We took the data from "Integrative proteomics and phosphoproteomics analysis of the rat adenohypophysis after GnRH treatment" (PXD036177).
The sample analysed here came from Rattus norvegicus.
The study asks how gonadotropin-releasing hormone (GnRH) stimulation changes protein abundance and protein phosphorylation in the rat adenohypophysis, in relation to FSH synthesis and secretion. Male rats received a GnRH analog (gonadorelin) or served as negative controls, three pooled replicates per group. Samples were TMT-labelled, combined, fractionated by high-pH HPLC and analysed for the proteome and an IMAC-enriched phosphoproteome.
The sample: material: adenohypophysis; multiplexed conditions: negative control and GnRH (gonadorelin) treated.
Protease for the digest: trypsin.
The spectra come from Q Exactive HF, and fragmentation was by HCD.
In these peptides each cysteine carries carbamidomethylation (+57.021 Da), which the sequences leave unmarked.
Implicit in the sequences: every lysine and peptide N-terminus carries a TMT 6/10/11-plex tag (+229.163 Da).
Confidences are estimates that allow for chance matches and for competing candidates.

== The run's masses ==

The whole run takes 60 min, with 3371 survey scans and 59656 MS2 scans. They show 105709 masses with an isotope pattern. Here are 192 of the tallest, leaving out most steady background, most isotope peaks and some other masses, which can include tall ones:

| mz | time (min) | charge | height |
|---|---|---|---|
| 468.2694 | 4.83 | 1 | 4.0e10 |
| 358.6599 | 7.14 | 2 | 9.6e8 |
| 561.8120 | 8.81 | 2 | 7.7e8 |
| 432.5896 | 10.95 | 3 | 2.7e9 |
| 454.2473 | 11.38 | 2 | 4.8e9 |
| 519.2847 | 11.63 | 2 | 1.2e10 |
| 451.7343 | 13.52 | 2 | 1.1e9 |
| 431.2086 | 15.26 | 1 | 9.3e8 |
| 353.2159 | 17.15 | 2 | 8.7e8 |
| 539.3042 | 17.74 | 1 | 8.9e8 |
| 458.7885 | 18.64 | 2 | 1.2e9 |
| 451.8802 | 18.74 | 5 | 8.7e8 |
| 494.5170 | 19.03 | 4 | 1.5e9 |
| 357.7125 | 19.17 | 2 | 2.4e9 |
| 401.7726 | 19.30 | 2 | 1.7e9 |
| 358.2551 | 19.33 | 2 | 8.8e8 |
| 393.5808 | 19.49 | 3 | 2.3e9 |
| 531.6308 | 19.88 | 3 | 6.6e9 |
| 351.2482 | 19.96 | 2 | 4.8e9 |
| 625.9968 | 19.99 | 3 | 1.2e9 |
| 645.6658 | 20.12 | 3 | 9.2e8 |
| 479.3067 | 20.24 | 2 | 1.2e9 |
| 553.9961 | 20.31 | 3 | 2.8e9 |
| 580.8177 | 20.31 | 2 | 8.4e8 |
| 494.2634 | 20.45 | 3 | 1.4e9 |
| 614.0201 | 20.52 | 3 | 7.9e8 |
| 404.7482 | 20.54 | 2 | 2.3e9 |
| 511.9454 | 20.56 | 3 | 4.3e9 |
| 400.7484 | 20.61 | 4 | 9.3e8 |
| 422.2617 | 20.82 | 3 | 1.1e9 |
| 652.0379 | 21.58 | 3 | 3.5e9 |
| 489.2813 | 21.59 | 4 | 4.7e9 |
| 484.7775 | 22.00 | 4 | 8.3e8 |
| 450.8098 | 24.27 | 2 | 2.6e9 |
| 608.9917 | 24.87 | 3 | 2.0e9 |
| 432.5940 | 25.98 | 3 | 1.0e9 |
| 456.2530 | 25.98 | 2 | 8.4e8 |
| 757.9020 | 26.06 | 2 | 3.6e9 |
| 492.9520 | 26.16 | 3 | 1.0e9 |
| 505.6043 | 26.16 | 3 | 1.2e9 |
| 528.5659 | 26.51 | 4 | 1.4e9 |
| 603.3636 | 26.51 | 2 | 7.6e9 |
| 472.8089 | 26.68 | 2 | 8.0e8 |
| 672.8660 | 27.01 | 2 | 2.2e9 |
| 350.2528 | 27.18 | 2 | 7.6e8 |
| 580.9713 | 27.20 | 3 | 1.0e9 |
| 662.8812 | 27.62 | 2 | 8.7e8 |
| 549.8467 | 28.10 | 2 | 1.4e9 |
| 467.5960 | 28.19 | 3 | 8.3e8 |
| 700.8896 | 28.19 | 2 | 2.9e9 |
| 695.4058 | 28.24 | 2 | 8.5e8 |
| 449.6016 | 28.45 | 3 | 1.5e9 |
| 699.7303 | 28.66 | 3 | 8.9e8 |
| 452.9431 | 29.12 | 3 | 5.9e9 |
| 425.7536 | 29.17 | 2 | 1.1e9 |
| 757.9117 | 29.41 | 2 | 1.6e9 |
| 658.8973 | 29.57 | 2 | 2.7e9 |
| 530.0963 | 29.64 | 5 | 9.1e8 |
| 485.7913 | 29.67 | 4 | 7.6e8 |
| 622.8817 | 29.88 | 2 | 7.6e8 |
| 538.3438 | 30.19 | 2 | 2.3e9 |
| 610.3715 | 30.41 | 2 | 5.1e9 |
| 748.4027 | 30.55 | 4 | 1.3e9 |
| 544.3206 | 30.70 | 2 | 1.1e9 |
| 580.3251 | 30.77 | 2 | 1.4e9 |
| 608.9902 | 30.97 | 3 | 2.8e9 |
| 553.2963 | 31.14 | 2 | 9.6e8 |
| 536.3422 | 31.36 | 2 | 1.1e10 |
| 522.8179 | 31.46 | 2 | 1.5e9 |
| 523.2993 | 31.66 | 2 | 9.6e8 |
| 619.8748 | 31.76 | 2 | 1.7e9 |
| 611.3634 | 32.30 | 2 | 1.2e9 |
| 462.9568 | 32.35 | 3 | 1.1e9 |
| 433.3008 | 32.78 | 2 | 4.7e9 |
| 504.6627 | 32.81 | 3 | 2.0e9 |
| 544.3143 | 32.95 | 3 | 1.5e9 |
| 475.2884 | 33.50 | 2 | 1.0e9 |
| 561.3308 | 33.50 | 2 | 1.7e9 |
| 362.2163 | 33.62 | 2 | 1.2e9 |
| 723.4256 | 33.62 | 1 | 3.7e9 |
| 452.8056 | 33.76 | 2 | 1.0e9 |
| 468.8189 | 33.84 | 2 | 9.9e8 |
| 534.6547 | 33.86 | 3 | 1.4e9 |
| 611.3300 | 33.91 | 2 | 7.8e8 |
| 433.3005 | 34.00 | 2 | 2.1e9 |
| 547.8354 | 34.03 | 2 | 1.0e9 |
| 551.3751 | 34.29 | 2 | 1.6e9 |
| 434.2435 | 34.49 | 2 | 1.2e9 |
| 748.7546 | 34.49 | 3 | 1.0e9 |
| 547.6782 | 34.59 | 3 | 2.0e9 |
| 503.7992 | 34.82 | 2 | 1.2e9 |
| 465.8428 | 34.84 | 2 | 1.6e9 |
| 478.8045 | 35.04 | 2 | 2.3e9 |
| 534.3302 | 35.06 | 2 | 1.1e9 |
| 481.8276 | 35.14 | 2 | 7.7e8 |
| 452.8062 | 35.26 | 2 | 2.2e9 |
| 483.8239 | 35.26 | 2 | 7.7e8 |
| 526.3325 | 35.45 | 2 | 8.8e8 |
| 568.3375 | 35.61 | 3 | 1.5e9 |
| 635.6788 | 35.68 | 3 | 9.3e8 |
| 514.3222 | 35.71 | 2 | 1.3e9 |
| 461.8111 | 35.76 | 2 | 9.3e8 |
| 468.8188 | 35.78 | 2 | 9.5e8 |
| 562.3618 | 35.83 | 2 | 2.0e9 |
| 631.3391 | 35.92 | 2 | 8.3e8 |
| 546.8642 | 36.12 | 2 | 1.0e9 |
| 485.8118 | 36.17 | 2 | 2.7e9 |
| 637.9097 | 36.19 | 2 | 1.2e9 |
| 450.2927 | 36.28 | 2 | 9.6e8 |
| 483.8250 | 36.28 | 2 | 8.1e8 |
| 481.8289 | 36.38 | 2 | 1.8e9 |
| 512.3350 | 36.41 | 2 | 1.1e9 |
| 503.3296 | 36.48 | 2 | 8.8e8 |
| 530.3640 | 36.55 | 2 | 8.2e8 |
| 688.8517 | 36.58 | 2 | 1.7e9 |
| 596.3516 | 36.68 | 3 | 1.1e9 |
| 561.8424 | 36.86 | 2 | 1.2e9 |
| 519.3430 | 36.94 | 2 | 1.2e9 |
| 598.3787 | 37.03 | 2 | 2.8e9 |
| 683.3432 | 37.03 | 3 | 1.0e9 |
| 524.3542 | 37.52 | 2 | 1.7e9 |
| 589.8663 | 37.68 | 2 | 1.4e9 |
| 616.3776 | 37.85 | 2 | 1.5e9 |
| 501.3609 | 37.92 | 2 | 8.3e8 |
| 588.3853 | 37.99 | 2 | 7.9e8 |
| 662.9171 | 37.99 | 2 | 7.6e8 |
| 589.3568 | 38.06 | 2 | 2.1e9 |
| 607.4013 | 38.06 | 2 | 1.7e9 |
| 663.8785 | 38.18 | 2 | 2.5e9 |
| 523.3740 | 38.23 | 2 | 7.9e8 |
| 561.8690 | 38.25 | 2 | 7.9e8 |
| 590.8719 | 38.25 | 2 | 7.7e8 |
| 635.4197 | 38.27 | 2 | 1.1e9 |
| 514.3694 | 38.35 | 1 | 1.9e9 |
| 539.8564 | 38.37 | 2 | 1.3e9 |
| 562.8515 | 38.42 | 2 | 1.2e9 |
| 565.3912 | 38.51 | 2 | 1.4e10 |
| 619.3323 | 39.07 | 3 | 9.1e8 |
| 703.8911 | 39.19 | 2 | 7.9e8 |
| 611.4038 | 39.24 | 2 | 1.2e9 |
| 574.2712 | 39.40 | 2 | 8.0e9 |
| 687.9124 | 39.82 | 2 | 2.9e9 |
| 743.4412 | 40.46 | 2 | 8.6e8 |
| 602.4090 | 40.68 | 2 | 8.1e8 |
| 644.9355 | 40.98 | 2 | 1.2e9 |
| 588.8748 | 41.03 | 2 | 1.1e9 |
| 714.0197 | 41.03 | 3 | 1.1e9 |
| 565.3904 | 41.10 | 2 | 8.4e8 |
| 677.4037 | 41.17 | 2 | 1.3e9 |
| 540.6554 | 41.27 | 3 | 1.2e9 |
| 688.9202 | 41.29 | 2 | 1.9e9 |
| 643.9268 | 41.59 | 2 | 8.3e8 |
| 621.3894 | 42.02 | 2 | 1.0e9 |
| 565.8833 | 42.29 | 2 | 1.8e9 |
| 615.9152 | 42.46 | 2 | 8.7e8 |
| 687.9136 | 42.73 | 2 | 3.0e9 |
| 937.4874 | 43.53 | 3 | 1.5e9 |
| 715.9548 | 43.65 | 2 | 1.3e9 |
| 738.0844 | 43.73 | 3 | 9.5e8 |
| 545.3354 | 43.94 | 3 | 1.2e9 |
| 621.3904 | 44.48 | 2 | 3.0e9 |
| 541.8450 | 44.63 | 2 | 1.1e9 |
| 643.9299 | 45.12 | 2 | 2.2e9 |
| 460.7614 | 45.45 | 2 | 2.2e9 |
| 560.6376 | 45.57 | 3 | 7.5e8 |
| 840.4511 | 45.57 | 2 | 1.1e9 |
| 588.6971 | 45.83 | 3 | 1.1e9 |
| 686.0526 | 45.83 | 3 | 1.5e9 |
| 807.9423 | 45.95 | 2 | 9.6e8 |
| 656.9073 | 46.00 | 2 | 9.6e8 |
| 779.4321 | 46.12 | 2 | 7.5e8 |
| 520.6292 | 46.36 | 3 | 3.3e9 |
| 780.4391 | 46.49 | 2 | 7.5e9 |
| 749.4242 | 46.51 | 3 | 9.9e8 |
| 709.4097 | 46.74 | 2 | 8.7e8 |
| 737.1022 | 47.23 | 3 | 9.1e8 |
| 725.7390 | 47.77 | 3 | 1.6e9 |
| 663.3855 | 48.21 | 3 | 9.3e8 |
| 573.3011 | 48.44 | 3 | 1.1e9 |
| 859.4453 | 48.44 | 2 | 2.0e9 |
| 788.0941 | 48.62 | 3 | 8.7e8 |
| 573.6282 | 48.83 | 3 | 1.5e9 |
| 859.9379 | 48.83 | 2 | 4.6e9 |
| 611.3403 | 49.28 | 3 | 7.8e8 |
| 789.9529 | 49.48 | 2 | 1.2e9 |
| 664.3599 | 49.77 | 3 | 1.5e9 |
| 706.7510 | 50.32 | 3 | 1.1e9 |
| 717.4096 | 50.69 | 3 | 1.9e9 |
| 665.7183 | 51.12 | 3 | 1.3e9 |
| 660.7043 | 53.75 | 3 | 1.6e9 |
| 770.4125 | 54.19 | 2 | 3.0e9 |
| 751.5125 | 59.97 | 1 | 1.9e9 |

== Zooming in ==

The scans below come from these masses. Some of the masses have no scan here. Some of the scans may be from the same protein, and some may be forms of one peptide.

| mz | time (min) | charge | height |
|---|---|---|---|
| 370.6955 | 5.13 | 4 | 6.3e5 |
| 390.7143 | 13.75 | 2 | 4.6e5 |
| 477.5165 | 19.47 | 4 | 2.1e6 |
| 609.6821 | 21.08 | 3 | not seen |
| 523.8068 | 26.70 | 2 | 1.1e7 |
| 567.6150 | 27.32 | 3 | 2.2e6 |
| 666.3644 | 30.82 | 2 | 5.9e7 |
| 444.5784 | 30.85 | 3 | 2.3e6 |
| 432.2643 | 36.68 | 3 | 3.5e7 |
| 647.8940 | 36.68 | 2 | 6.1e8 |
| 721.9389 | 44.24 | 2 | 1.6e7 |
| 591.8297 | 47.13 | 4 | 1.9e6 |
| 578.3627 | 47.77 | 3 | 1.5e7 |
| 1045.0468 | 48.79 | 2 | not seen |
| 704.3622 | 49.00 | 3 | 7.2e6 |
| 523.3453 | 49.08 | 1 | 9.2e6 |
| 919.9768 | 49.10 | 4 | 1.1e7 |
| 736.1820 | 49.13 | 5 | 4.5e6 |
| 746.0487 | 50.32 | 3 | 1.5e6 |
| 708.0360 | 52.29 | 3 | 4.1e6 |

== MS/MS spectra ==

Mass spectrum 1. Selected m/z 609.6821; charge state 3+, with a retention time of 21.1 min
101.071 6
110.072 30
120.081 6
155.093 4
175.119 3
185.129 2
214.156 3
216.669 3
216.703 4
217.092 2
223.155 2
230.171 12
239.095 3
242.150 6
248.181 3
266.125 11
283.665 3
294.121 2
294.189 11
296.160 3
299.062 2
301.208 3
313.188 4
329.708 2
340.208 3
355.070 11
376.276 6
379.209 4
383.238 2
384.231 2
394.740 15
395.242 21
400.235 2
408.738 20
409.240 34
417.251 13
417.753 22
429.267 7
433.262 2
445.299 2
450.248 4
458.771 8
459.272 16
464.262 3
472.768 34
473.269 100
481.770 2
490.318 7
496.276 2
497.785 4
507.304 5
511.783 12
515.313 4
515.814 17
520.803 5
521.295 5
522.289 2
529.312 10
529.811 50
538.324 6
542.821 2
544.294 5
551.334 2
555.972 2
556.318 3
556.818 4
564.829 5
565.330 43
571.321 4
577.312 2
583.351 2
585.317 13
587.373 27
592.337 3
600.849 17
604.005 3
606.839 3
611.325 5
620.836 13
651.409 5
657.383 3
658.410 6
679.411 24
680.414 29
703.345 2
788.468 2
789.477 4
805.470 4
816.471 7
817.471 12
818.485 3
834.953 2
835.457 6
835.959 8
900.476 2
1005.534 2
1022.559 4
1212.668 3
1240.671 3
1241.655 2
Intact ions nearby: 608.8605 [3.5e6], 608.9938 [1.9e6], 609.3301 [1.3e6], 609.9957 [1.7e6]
Possible identities:
- NRPAPGAEFAPNK (98%)
What each peak is:
- 587.373: y3
- 585.317: b9++
- 620.836: b10++
- 511.783: b8++
- 230.171: intact tag
- 294.189: y3++
- 490.318: y2
- 376.276: y1
- 120.081: immonium F
- 658.410: y4
- 242.150: b2-NH3++
- 1022.559: b8
- 805.470: y5
- 1212.668: y10-H2O
- 604.005: prec-NH3+++
- 1240.671: b10
- 1005.534: b8-NH3
- 329.708: y4++

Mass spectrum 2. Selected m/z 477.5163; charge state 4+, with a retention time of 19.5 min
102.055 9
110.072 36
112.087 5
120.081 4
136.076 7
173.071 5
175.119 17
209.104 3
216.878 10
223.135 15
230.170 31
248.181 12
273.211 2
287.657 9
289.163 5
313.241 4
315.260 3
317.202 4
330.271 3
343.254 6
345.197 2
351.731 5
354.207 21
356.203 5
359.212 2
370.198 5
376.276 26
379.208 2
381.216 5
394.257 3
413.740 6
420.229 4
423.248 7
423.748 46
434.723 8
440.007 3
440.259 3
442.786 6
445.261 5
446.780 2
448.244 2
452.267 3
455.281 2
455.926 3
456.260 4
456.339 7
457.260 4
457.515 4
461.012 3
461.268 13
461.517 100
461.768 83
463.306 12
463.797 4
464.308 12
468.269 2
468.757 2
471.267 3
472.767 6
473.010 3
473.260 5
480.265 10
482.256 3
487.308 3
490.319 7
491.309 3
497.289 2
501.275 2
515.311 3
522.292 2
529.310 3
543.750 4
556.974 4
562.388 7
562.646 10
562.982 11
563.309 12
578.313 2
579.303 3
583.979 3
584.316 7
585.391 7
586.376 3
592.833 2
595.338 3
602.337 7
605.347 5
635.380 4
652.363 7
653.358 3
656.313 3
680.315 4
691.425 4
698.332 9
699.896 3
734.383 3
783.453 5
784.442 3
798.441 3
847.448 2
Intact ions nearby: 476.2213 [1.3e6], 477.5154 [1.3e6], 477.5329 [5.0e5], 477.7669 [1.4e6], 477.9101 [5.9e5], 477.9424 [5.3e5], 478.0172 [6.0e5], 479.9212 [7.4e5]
Possible identities:
- ILEM[Oxidation]DKEENRR (90%)
What each peak is:
- 461.517: prec-CH4SO++++
- 461.768: prec-CH4SO++++ isotope
- 230.170: intact tag
- 354.207: y6+++
- 175.119: y1
- 223.135: y3++
- 102.055: immonium E
- 287.657: y4++
- 456.339: b2
- 343.254: b1
- 445.261: y3
- 112.087: immonium R-NH3
- 473.260: prec-NH3++++
- 473.010: prec-H2O++++
- 315.260: a1
- 847.448: b5
- 578.313: b10+++
- 522.292: y6-NH3++

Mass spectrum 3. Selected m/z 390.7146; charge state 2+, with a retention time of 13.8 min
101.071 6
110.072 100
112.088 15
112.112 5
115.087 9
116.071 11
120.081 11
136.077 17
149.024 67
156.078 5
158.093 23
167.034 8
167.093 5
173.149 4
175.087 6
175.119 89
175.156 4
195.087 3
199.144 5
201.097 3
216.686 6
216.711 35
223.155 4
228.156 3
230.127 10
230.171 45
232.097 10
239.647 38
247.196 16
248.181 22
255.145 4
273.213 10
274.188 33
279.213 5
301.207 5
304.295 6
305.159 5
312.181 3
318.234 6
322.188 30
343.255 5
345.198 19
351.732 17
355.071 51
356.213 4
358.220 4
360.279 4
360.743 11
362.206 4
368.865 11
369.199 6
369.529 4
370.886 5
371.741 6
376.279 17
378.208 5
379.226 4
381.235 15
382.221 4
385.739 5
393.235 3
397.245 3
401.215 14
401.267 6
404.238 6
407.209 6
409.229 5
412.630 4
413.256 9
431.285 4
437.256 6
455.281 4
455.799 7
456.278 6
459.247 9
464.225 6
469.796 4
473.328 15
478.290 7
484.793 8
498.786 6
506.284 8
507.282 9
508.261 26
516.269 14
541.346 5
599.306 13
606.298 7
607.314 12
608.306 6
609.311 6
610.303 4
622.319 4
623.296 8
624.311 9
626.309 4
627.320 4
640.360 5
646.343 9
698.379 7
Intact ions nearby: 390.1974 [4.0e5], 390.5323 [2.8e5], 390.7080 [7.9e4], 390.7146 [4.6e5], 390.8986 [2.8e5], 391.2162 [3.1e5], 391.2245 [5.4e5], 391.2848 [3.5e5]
Possible identities: no peptide assigned

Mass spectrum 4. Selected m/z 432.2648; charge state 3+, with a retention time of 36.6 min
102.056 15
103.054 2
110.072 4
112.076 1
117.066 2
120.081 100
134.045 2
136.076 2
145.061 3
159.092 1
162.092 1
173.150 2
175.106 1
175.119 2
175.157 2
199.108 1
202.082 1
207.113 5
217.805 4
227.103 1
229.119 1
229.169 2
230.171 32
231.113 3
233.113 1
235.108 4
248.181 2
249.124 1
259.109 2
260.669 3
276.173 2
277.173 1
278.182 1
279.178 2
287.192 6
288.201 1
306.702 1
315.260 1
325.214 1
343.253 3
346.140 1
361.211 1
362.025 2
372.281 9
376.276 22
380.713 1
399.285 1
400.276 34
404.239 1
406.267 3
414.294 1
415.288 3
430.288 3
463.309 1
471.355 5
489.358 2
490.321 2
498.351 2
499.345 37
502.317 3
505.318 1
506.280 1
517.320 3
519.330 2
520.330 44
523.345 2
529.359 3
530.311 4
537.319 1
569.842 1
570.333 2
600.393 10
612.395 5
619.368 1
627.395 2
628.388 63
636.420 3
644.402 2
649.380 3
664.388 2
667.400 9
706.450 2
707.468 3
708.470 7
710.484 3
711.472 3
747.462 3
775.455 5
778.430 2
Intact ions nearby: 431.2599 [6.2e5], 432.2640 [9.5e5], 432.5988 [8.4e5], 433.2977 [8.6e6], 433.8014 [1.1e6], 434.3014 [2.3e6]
Possible identities:
- GIVEFSGK (98%)
What each peak is:
- 120.081: immonium F
- 628.388: b4
- 520.330: y3
- 499.345: b3
- 400.276: b2
- 230.171: intact tag
- 376.276: y1
- 102.056: immonium E
- 600.393: a4
- 372.281: a2
- 667.400: y4
- 287.192: b1
- 471.355: a3
- 775.455: b5
- 207.113: int(FS-CO)
- 235.108: int(FS)
- 260.669: y3++
- 145.061: int(SG)
- 747.462: a5
- 415.288: y2-H2O
- 502.317: y3-H2O
- 778.430: y5-H2O
- 117.066: int(SG-CO)
- 229.119: int(VE)

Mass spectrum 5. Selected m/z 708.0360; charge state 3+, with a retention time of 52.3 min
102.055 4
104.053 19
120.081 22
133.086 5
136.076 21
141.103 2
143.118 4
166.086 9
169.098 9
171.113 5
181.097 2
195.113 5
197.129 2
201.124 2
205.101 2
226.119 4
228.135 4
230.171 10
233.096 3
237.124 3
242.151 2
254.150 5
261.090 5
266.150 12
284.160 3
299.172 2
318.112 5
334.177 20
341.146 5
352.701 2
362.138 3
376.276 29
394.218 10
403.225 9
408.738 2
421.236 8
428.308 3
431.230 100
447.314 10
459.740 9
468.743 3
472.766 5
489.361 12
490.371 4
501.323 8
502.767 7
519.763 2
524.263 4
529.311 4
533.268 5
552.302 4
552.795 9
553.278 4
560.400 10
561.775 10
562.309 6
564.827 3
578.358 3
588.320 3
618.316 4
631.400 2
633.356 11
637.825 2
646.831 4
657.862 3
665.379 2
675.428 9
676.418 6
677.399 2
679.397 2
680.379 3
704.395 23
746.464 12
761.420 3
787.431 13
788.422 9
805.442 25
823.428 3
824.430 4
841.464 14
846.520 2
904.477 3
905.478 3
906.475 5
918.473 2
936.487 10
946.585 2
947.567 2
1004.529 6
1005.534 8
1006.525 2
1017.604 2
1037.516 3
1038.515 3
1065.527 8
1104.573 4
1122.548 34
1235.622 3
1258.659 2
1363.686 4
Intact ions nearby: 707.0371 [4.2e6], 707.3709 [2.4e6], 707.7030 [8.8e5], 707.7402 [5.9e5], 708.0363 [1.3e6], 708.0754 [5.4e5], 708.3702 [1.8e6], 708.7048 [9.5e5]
Possible identities:
- FGQAATMEGIGAIGGTPPAF (99%)
What each peak is:
- 431.230: y4
- 1122.548: b9
- 805.442: b6
- 704.395: b5
- 120.081: immonium F
- 334.177: y3
- 104.053: immonium M
- 787.431: b6-H2O
- 266.150: int(PPA)
- 633.356: b4
- 936.487: b7
- 230.171: intact tag
- 788.422: b6-NH3
- 166.086: y1
- 169.098: int(PA)
- 1065.527: b8
- 318.112: int(MEG)
- 261.090: int(ME)
- 195.113: int(PP)
- 171.113: int(GI)
- 1363.686: b12
- 102.055: immonium E
- 143.118: int(GI-CO)
- 228.135: int(GIG)
- 233.096: int(TM)
- 1235.622: b10
- 362.138: int(TME)
- 237.124: y2
- 918.473: b7-H2O
- 299.172: int(GIGA)
- 242.151: int(IGA)
- 141.103: int(PA-CO)
- 205.101: int(TM-CO)

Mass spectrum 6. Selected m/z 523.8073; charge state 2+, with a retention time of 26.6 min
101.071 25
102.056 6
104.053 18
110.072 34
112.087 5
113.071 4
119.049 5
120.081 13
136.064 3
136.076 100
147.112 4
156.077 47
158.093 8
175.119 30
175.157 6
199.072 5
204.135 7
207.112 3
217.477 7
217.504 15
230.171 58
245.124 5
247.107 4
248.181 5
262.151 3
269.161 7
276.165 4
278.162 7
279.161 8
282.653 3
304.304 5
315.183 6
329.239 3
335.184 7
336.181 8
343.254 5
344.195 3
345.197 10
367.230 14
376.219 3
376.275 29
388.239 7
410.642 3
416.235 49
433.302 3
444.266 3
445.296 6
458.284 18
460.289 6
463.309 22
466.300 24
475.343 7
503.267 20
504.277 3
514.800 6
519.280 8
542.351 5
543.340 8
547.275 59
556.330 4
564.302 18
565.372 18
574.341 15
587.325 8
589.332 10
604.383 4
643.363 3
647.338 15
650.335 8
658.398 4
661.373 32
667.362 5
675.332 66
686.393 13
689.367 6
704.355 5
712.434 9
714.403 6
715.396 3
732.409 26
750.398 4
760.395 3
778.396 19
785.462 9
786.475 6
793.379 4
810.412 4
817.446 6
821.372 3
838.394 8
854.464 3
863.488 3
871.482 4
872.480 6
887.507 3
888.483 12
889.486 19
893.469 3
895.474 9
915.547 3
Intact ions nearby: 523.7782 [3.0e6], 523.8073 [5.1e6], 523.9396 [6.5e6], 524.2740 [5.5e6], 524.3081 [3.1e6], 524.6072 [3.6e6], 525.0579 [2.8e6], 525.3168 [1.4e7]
Possible identities:
- IDEVVSR (90%)
What each peak is:
- 230.171: intact tag
- 175.119: y1
- 458.284: b2
- 686.393: b4
- 589.332: y5
- 785.462: b5
- 587.325: b3
- 158.093: y1-NH3
- 102.056: immonium E
- 460.289: y4
- 514.800: prec-H2O++
- 343.254: b1
- 704.355: y6
- 245.124: y2-NH3
- 112.087: immonium R-NH3
- 658.398: a4
- 344.195: y3-NH3
- 262.151: y2

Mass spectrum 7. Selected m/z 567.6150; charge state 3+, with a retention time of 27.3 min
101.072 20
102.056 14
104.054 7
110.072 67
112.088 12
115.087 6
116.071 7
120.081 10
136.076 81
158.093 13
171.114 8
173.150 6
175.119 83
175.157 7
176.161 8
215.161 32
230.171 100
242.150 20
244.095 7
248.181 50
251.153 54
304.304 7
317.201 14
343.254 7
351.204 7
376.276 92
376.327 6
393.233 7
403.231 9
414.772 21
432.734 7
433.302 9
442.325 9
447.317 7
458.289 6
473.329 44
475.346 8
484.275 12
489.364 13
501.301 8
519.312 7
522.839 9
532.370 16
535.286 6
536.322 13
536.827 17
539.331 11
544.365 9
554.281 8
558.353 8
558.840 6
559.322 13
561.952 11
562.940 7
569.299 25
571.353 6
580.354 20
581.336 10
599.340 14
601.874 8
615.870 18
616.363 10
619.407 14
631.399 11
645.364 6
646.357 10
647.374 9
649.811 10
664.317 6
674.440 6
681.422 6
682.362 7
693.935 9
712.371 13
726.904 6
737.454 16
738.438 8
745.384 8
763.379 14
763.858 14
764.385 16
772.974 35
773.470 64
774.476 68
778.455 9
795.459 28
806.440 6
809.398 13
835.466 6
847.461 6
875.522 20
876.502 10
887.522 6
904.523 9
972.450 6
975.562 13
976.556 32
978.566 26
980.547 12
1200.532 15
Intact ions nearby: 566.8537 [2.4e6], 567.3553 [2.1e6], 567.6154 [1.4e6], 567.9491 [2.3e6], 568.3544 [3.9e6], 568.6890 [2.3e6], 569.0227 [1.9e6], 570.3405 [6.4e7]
Possible identities:
- RDPMYNEYLDR (90%)
What each peak is:
- 230.171: intact tag
- 175.119: y1
- 136.076: immonium Y
- 251.153: b2++
- 242.150: b2-H2O++
- 1200.532: y9
- 763.858: b10++
- 102.056: immonium E
- 712.371: b4-NH3
- 158.093: y1-NH3
- 112.088: immonium R-NH3
- 484.275: b2-NH3
- 581.336: b3-NH3
- 649.811: b8++
- 403.231: y3
- 501.301: b2
- 104.054: immonium M
- 972.450: y7

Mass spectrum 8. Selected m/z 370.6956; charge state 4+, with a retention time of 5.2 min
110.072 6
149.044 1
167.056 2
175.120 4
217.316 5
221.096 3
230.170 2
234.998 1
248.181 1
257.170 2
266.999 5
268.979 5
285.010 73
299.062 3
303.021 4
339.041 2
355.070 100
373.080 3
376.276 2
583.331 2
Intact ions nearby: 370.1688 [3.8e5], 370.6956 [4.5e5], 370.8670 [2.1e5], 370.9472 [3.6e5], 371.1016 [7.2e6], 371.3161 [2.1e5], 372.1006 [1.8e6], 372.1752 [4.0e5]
Possible identities: unidentified

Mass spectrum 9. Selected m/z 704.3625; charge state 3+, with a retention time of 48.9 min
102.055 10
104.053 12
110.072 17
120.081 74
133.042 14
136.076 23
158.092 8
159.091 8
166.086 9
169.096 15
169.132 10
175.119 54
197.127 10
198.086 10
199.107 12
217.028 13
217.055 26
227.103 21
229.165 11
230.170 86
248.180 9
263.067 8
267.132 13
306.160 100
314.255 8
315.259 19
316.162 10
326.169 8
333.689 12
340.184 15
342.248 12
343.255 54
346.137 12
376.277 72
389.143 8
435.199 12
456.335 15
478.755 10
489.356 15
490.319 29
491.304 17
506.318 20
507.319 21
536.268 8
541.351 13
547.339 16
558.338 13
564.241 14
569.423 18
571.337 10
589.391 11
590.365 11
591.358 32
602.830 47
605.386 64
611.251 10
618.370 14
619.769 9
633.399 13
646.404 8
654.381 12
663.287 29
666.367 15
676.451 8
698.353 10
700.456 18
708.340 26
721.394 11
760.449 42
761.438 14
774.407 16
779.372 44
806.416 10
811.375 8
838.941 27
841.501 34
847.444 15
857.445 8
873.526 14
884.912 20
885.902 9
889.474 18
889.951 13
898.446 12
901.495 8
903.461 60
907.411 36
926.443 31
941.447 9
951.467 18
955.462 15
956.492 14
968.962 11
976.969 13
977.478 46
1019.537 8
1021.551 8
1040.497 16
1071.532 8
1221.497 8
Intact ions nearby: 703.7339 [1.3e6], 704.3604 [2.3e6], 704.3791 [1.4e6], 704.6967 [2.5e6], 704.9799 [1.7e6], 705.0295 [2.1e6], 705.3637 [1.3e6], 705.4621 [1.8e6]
Possible identities:
- LFVGNLPPDITEEEMR plus a sodium ion in place of a proton (+21.982 Da), site not determined (90%)
What each peak is:
- 306.160: y2
- 230.170: intact tag
- 120.081: immonium F
- 343.255: b1
- 175.119: y1
- 760.449: b5
- 907.411: y7
- 490.319: b2
- 884.912: y15++
- 315.259: a1
- 873.526: b6
- 564.241: y4
- 435.199: y3
- 104.053: immonium M
- 589.391: b3
- 611.251: y10-NH3++
- 102.055: immonium E
- 698.353: prec-H2O+++
- 619.769: y10++
- 158.092: y1-NH3
- 1221.497: y10-NH3
- 811.375: y14++
- 646.404: b4

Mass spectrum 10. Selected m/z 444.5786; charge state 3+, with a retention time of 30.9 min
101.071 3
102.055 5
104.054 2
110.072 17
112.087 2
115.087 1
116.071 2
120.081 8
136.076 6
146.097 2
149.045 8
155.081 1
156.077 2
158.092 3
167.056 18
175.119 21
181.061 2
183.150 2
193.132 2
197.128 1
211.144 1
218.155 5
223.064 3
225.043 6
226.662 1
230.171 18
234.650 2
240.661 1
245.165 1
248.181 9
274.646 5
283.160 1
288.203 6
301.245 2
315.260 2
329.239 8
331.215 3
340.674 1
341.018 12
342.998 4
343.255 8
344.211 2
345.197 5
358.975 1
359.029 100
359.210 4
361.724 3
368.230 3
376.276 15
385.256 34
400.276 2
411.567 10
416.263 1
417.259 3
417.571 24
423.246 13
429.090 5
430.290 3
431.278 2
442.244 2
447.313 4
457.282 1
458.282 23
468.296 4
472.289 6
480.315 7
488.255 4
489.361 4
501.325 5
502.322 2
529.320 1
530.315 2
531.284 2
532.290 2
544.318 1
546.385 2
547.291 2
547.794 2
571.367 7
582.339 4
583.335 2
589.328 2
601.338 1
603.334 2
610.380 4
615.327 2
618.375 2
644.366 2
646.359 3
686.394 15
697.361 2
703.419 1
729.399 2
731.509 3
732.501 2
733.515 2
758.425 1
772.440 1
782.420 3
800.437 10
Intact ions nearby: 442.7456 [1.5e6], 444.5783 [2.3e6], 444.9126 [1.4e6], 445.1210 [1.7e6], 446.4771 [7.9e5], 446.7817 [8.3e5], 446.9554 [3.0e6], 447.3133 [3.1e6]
Possible identities:
- VELDNM[Oxidation]PLR (99%)
What each peak is:
- 385.256: y3
- 458.282: b2
- 175.119: y1
- 230.171: intact tag
- 686.394: b4
- 423.246: prec-CH4SO+++
- 800.437: b5
- 329.239: b1
- 571.367: b3
- 288.203: y2
- 102.055: immonium E
- 582.339: y5-CH4SO
- 468.296: y4-CH4SO
- 782.420: b5-H2O
- 430.290: a2
- 158.092: y1-NH3
- 368.230: y3-NH3
- 301.245: a1
- 104.054: immonium M
- 193.132: y3++
- 532.290: y4
- 112.087: immonium R-NH3
- 697.361: y6-CH4SO
- 772.440: a5

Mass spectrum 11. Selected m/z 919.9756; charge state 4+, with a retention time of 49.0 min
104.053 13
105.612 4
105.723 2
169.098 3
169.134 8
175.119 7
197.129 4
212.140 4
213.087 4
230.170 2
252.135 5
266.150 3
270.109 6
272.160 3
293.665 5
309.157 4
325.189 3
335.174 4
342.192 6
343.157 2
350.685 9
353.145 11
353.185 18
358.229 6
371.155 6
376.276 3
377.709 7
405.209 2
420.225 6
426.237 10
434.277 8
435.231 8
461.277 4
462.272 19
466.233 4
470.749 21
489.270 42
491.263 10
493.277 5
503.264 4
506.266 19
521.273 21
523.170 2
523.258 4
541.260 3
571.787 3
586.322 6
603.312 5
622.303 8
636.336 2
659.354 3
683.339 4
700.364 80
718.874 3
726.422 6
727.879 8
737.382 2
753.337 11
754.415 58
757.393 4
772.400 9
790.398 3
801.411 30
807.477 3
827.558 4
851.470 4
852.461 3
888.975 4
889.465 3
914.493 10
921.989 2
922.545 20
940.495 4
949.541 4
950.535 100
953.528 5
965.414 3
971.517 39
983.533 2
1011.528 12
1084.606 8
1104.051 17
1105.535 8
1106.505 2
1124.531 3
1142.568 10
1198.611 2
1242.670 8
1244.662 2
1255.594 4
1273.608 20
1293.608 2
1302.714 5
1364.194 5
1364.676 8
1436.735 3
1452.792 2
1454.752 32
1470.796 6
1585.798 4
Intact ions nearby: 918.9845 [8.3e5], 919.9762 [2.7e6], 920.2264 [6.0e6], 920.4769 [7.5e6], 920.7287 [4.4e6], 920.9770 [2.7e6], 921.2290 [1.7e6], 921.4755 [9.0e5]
Possible identities:
- GAMPPAPVPPGTPAPPGPAAMMPDGTLGLTPPTTER (99%)
What each peak is:
- 950.535: b8
- 700.364: y6
- 754.415: b6
- 489.270: b3
- 971.517: y9
- 1454.752: y14
- 801.411: y7
- 521.273: int(PPGTPA)
- 922.545: a8
- 462.272: int(PPAPV)
- 353.185: int(PPGT)
- 1104.051: y22++
- 104.053: immonium M
- 491.263: int(PPGPAA)
- 914.493: y8
- 350.685: y6++
- 1242.670: y12
- 727.879: y14++
- 169.134: int(PV-CO)
- 1084.606: y10
- 175.119: y1
- 726.422: a6
- 1470.796: b14
- 586.322: b4
- 371.155: int(PDGT)
- 420.225: int(PAPPG)
- 358.229: b2
- 270.109: int(PDG)
- 603.312: y5
- 252.135: int(PPG)
- 1364.194: y28++
- 1302.714: b12
- 683.339: y6-NH3
- 851.470: b7
- 213.087: int(PD)
- 1585.798: y15
- 461.277: a3
- 197.129: int(PV)
- 541.260: int(PDGTLG)
- 272.160: int(GTL)
- 1436.735: y14-H2O
- 266.150: int(PPA)
- 169.098: int(PA)
- 718.874: y14-H2O++
- 230.170: intact tag
- 405.209: y3
- 1452.792: b14-H2O

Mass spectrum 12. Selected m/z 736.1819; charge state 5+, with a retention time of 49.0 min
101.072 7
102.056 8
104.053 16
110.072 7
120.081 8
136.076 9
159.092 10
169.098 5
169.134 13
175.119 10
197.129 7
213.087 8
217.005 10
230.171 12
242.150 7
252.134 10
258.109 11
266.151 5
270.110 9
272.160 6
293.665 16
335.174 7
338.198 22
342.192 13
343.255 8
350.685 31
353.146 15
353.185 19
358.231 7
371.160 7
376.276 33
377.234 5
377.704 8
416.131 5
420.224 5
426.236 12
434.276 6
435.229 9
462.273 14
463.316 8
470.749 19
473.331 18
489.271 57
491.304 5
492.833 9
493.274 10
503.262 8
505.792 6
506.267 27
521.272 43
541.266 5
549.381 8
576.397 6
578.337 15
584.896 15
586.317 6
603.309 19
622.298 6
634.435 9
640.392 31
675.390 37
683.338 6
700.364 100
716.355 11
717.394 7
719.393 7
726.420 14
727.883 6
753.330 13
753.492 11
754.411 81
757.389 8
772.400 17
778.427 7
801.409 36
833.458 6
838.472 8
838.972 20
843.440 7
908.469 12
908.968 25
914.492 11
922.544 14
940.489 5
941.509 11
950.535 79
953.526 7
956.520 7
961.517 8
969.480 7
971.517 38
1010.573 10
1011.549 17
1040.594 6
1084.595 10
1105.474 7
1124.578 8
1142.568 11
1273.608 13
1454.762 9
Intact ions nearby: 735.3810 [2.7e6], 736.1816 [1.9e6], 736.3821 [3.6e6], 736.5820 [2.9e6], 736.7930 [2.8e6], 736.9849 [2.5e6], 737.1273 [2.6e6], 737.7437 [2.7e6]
The same neutral mass as scan 11, in a different charge state and at about the same time. Shared peaks include scan 11's y6, y6++, y7, y8, y9, y10, y14 and y14++.
Possible identities:
- GAMPPAPVPPGTPAPPGPAAMMPDGTLGLTPPTTER (90%)
What each peak is:
- 700.364: y6
- 754.411: b6
- 950.535: b8
- 489.271: b3
- 521.272: int(PPGTPA)
- 971.517: y9
- 801.409: y7
- 350.685: y6++
- 353.185: int(PPGT)
- 603.309: y5
- 104.053: immonium M
- 462.273: int(PPAPV)
- 726.420: a6
- 922.544: a8
- 230.171: intact tag
- 914.492: y8
- 175.119: y1
- 1084.595: y10
- 252.134: int(PPG)
- 1454.762: y14
- 270.110: int(PDG)
- 102.056: immonium E
- 371.160: int(PDGT)
- 358.231: b2
- 969.480: y19-H2O++
- 727.883: y14++
- 683.338: y6-NH3
- 833.458: b7-H2O
- 586.317: b4
- 272.160: int(GTL)
- 420.224: int(PAPPG)
- 266.151: int(PPA)
- 541.266: int(PDGTLG)
Further peaks fit a co-eluting peptide: LPAELQELPGLTHQYWSAPSDK, charge 4, m/z 735.40; its peaks: y1 376.276, y2 491.304, y3 578.337, b4 640.392, y4 675.390, b7 1010.573

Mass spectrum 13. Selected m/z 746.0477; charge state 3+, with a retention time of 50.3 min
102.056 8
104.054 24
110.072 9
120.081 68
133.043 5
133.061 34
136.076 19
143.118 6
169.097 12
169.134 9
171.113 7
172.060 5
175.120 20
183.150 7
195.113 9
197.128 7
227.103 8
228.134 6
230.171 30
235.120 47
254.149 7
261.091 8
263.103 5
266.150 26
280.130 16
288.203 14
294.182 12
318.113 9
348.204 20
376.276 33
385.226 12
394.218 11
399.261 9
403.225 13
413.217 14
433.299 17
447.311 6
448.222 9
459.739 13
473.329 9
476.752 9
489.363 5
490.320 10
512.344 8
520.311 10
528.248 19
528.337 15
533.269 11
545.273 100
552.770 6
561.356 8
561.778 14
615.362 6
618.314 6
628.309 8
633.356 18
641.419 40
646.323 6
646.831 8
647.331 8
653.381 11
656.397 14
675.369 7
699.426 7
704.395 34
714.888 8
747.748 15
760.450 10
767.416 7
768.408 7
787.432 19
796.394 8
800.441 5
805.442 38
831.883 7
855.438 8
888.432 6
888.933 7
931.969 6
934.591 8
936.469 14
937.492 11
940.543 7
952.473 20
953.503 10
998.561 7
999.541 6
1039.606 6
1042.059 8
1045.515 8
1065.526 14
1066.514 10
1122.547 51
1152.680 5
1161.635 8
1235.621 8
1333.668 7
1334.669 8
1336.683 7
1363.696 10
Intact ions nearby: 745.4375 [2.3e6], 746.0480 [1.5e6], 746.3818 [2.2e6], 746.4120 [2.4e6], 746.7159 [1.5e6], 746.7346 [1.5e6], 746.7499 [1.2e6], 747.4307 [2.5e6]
Relative to scan 5, the neutral mass is about 114.04 Da heavier. Shared peaks include that scan's b4, b5, b6, b8, b9, b10 and b12. Moved by the same mass: that scan's y3 to 448.222 (y4 here), y4 to 545.273 (y5 here).
Possible identities:
- FGQAATMEGIGAIGGTPPAFN (99%)
What each peak is:
- 545.273: y5
- 120.081: immonium F
- 1122.547: b9
- 805.442: b6
- 133.061: y1
- 704.395: b5
- 230.171: intact tag
- 266.150: int(PPA)
- 104.054: immonium M
- 528.248: y5-NH3
- 787.432: b6-H2O
- 633.356: b4
- 280.130: y2
- 413.217: int(PPAF)
- 1065.526: b8
- 1363.696: b12
- 318.113: int(MEG)
- 448.222: y4
- 628.309: y6-H2O
- 855.438: y9-H2O
- 102.056: immonium E
- 1235.621: b10
- 228.134: int(GIG)
- 646.323: y6
- 263.103: y2-NH3

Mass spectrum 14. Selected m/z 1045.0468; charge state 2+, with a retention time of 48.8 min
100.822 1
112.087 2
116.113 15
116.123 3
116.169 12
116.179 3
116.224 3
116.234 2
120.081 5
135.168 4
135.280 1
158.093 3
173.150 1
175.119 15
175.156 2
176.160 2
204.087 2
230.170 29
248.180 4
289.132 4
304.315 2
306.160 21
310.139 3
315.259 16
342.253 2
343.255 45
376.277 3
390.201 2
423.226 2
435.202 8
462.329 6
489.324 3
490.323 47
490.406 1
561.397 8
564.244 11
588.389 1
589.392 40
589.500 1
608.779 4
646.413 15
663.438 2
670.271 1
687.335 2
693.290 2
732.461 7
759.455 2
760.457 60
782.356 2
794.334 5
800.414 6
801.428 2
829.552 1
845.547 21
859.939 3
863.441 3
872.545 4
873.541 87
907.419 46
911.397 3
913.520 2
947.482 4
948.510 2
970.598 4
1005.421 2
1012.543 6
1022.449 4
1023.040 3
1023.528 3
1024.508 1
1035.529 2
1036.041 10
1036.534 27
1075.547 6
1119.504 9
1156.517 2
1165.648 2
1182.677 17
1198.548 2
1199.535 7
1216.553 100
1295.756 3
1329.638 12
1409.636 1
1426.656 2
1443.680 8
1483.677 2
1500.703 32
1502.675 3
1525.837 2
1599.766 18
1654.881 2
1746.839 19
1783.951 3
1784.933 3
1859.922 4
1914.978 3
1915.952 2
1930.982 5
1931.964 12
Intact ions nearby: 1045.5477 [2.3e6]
Relative to scan 9, this peptide measures about 21.99 Da lighter. The peaks in common include that scan's b4, b5, b6, y1, y2, y3, y4 and y7. Moved by the same mass, divided by the ion's charge: scan 9's y10++ to 608.779.
Possible identities:
- LFVGNLPPDITEEEMR (99%)
What each peak is:
- 1216.553: y10
- 873.541: b6
- 760.457: b5
- 490.323: b2
- 907.419: y7
- 343.255: b1
- 589.392: b3
- 1500.703: y13
- 230.170: intact tag
- 1036.534: prec-NH3++
- 306.160: y2
- 845.547: a6
- 1746.839: y15
- 1599.766: y14
- 1182.677: b9
- 315.259: a1
- 175.119: y1
- 646.413: b4
- 1329.638: y11
- 564.244: y4
- 1036.041: prec-H2O++
- 1119.504: y9
- 435.202: y3
- 561.397: a3
- 1443.680: y12
- 732.461: a5
- 1199.535: y10-NH3
- 462.329: a2
- 794.334: y6
- 120.081: immonium F
- 1022.449: y8
- 608.779: y10++
- 289.132: y2-NH3
- 970.598: b7
- 310.139: int(PPD)
- 1295.756: b10
- 158.093: y1-NH3
- 1914.978: b15
- 1198.548: y10-H2O
- 1525.837: b12
- 1005.421: y8-NH3
- 693.290: y5
- 1165.648: b9-NH3
- 1654.881: b13
- 423.226: int(LPPD)
- 1483.677: y13-NH3
- 112.087: immonium R-NH3
- 1426.656: y12-NH3

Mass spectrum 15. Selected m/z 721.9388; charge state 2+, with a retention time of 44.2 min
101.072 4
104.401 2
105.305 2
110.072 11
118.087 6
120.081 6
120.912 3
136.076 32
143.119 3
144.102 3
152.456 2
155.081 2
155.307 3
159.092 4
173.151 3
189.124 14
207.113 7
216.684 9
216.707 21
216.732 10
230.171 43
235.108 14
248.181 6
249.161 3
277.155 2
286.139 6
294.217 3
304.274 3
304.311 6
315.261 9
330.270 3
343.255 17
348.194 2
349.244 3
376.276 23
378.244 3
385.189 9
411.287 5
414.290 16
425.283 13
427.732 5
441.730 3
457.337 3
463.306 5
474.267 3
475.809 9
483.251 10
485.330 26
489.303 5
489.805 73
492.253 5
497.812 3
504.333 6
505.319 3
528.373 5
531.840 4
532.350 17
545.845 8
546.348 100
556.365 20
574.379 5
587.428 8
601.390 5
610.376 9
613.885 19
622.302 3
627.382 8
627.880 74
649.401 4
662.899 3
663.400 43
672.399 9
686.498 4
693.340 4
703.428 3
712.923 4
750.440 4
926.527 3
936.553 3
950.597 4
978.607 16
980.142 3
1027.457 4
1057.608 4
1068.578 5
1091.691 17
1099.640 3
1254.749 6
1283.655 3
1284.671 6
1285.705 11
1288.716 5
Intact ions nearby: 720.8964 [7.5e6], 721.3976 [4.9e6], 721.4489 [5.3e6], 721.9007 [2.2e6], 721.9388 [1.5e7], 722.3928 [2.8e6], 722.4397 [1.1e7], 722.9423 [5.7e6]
Possible identities:
- KVYELYAV (95%)
What each peak is:
- 546.348: b5++
- 627.880: b6++
- 489.805: b4++
- 663.400: b7++
- 230.171: intact tag
- 136.076: immonium Y
- 1091.691: b5
- 978.607: b4
- 189.124: y2
- 235.108: int(YA)
- 587.428: b1
- 207.113: int(YA-CO)
- 118.087: y1
- 1254.749: b6
- 686.498: b2
- 249.161: int(LY-CO)
- 348.194: int(LYA)
- 277.155: int(LY)

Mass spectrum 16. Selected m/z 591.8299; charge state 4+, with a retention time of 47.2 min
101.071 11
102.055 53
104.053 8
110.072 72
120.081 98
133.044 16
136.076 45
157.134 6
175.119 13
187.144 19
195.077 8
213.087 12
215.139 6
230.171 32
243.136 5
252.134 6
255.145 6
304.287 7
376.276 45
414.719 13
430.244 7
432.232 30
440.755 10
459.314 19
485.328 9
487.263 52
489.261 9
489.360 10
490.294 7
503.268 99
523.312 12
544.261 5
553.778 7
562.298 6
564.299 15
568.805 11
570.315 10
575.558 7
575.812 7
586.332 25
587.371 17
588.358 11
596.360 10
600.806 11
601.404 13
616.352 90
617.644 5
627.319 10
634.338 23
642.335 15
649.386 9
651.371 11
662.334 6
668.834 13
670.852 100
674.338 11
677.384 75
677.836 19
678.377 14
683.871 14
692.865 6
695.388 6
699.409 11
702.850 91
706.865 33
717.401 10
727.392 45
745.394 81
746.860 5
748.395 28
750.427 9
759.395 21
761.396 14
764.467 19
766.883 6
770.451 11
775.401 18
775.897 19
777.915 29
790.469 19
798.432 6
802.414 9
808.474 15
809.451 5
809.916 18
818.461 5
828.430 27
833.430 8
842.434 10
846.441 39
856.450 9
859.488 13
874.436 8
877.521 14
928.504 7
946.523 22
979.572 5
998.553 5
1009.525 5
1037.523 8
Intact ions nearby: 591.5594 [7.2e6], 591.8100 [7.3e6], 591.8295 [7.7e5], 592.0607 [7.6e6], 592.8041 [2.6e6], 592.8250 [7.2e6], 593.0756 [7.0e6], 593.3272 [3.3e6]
Possible identities:
- LLHTADVCQVEVALVGASPR (99%)
What each peak is:
- 110.072: immonium H
- 102.055: immonium E
- 487.263: y5
- 230.171: intact tag
- 748.395: b11++
- 586.332: y6
- 634.338: b9++
- 133.044: immonium C(cam)
- 683.871: b10++
- 175.119: y1
- 101.071: immonium Q
- 770.451: y8
- 699.409: y7
- 440.755: b6++
- 570.315: b8++
- 833.430: b13++
- 490.294: b7++
- 430.244: y4
- 255.145: y2-NH3
- 998.553: y10
- 979.572: b7

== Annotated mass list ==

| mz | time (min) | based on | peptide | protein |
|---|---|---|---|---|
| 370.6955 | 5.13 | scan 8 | unknown | - |
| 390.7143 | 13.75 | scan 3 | unknown | - |
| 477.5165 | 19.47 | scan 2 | ILEM[Oxidation]DKEENRR | Alkbh5 |
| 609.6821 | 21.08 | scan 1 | NRPAPGAEFAPNK | Nono |
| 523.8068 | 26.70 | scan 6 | IDEVVSR | Alkbh5 |
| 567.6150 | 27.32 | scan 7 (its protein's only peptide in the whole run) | RDPMYNEYLDR | Get4 (rests on one peptide) |
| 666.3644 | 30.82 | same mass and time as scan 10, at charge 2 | VELDNM[Oxidation]PLR | Nono |
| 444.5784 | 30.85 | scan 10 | VELDNM[Oxidation]PLR | Nono |
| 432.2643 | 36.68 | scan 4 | GIVEFSGK | Nono |
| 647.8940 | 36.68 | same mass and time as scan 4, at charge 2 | GIVEFSGK | Nono |
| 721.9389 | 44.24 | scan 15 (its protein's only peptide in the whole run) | KVYELYAV | Tmem11 (rests on one peptide) |
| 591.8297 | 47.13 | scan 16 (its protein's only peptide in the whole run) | LLHTADVCQVEVALVGASPR | Glmp (rests on one peptide) |
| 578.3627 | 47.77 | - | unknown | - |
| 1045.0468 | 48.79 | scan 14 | LFVGNLPPDITEEEMR | Nono |
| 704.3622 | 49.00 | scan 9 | LFVGNLPPDITEEEMR, carrying a sodium ion in place of a proton (+21.982 Da) at an undetermined site | Nono |
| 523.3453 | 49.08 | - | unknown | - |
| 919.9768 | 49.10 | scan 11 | GAMPPAPVPPGTPAPPGPAAMMPDGTLGLTPPTTER | Nono |
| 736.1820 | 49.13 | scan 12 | GAMPPAPVPPGTPAPPGPAAMMPDGTLGLTPPTTER | Nono |
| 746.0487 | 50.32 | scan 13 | FGQAATMEGIGAIGGTPPAFN | Nono |
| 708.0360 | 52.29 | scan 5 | FGQAATMEGIGAIGGTPPAF | Nono |

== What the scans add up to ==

- Scans 1, 4, 5, 9, 10, 11, 12, 13 and 14: 7 peptides of Non-POU domain-containing octamer-binding protein (Nono, Q5FVM4). These scans cover residues 81-96, 132-140, 196-203 and 404-472 of its 476 residues.
- Scans 2 and 6: 2 peptides of RNA demethylase ALKBH5 (Alkbh5, D3ZKD3). These scans cover residues 108-114 and 340-350 of its 395 residues.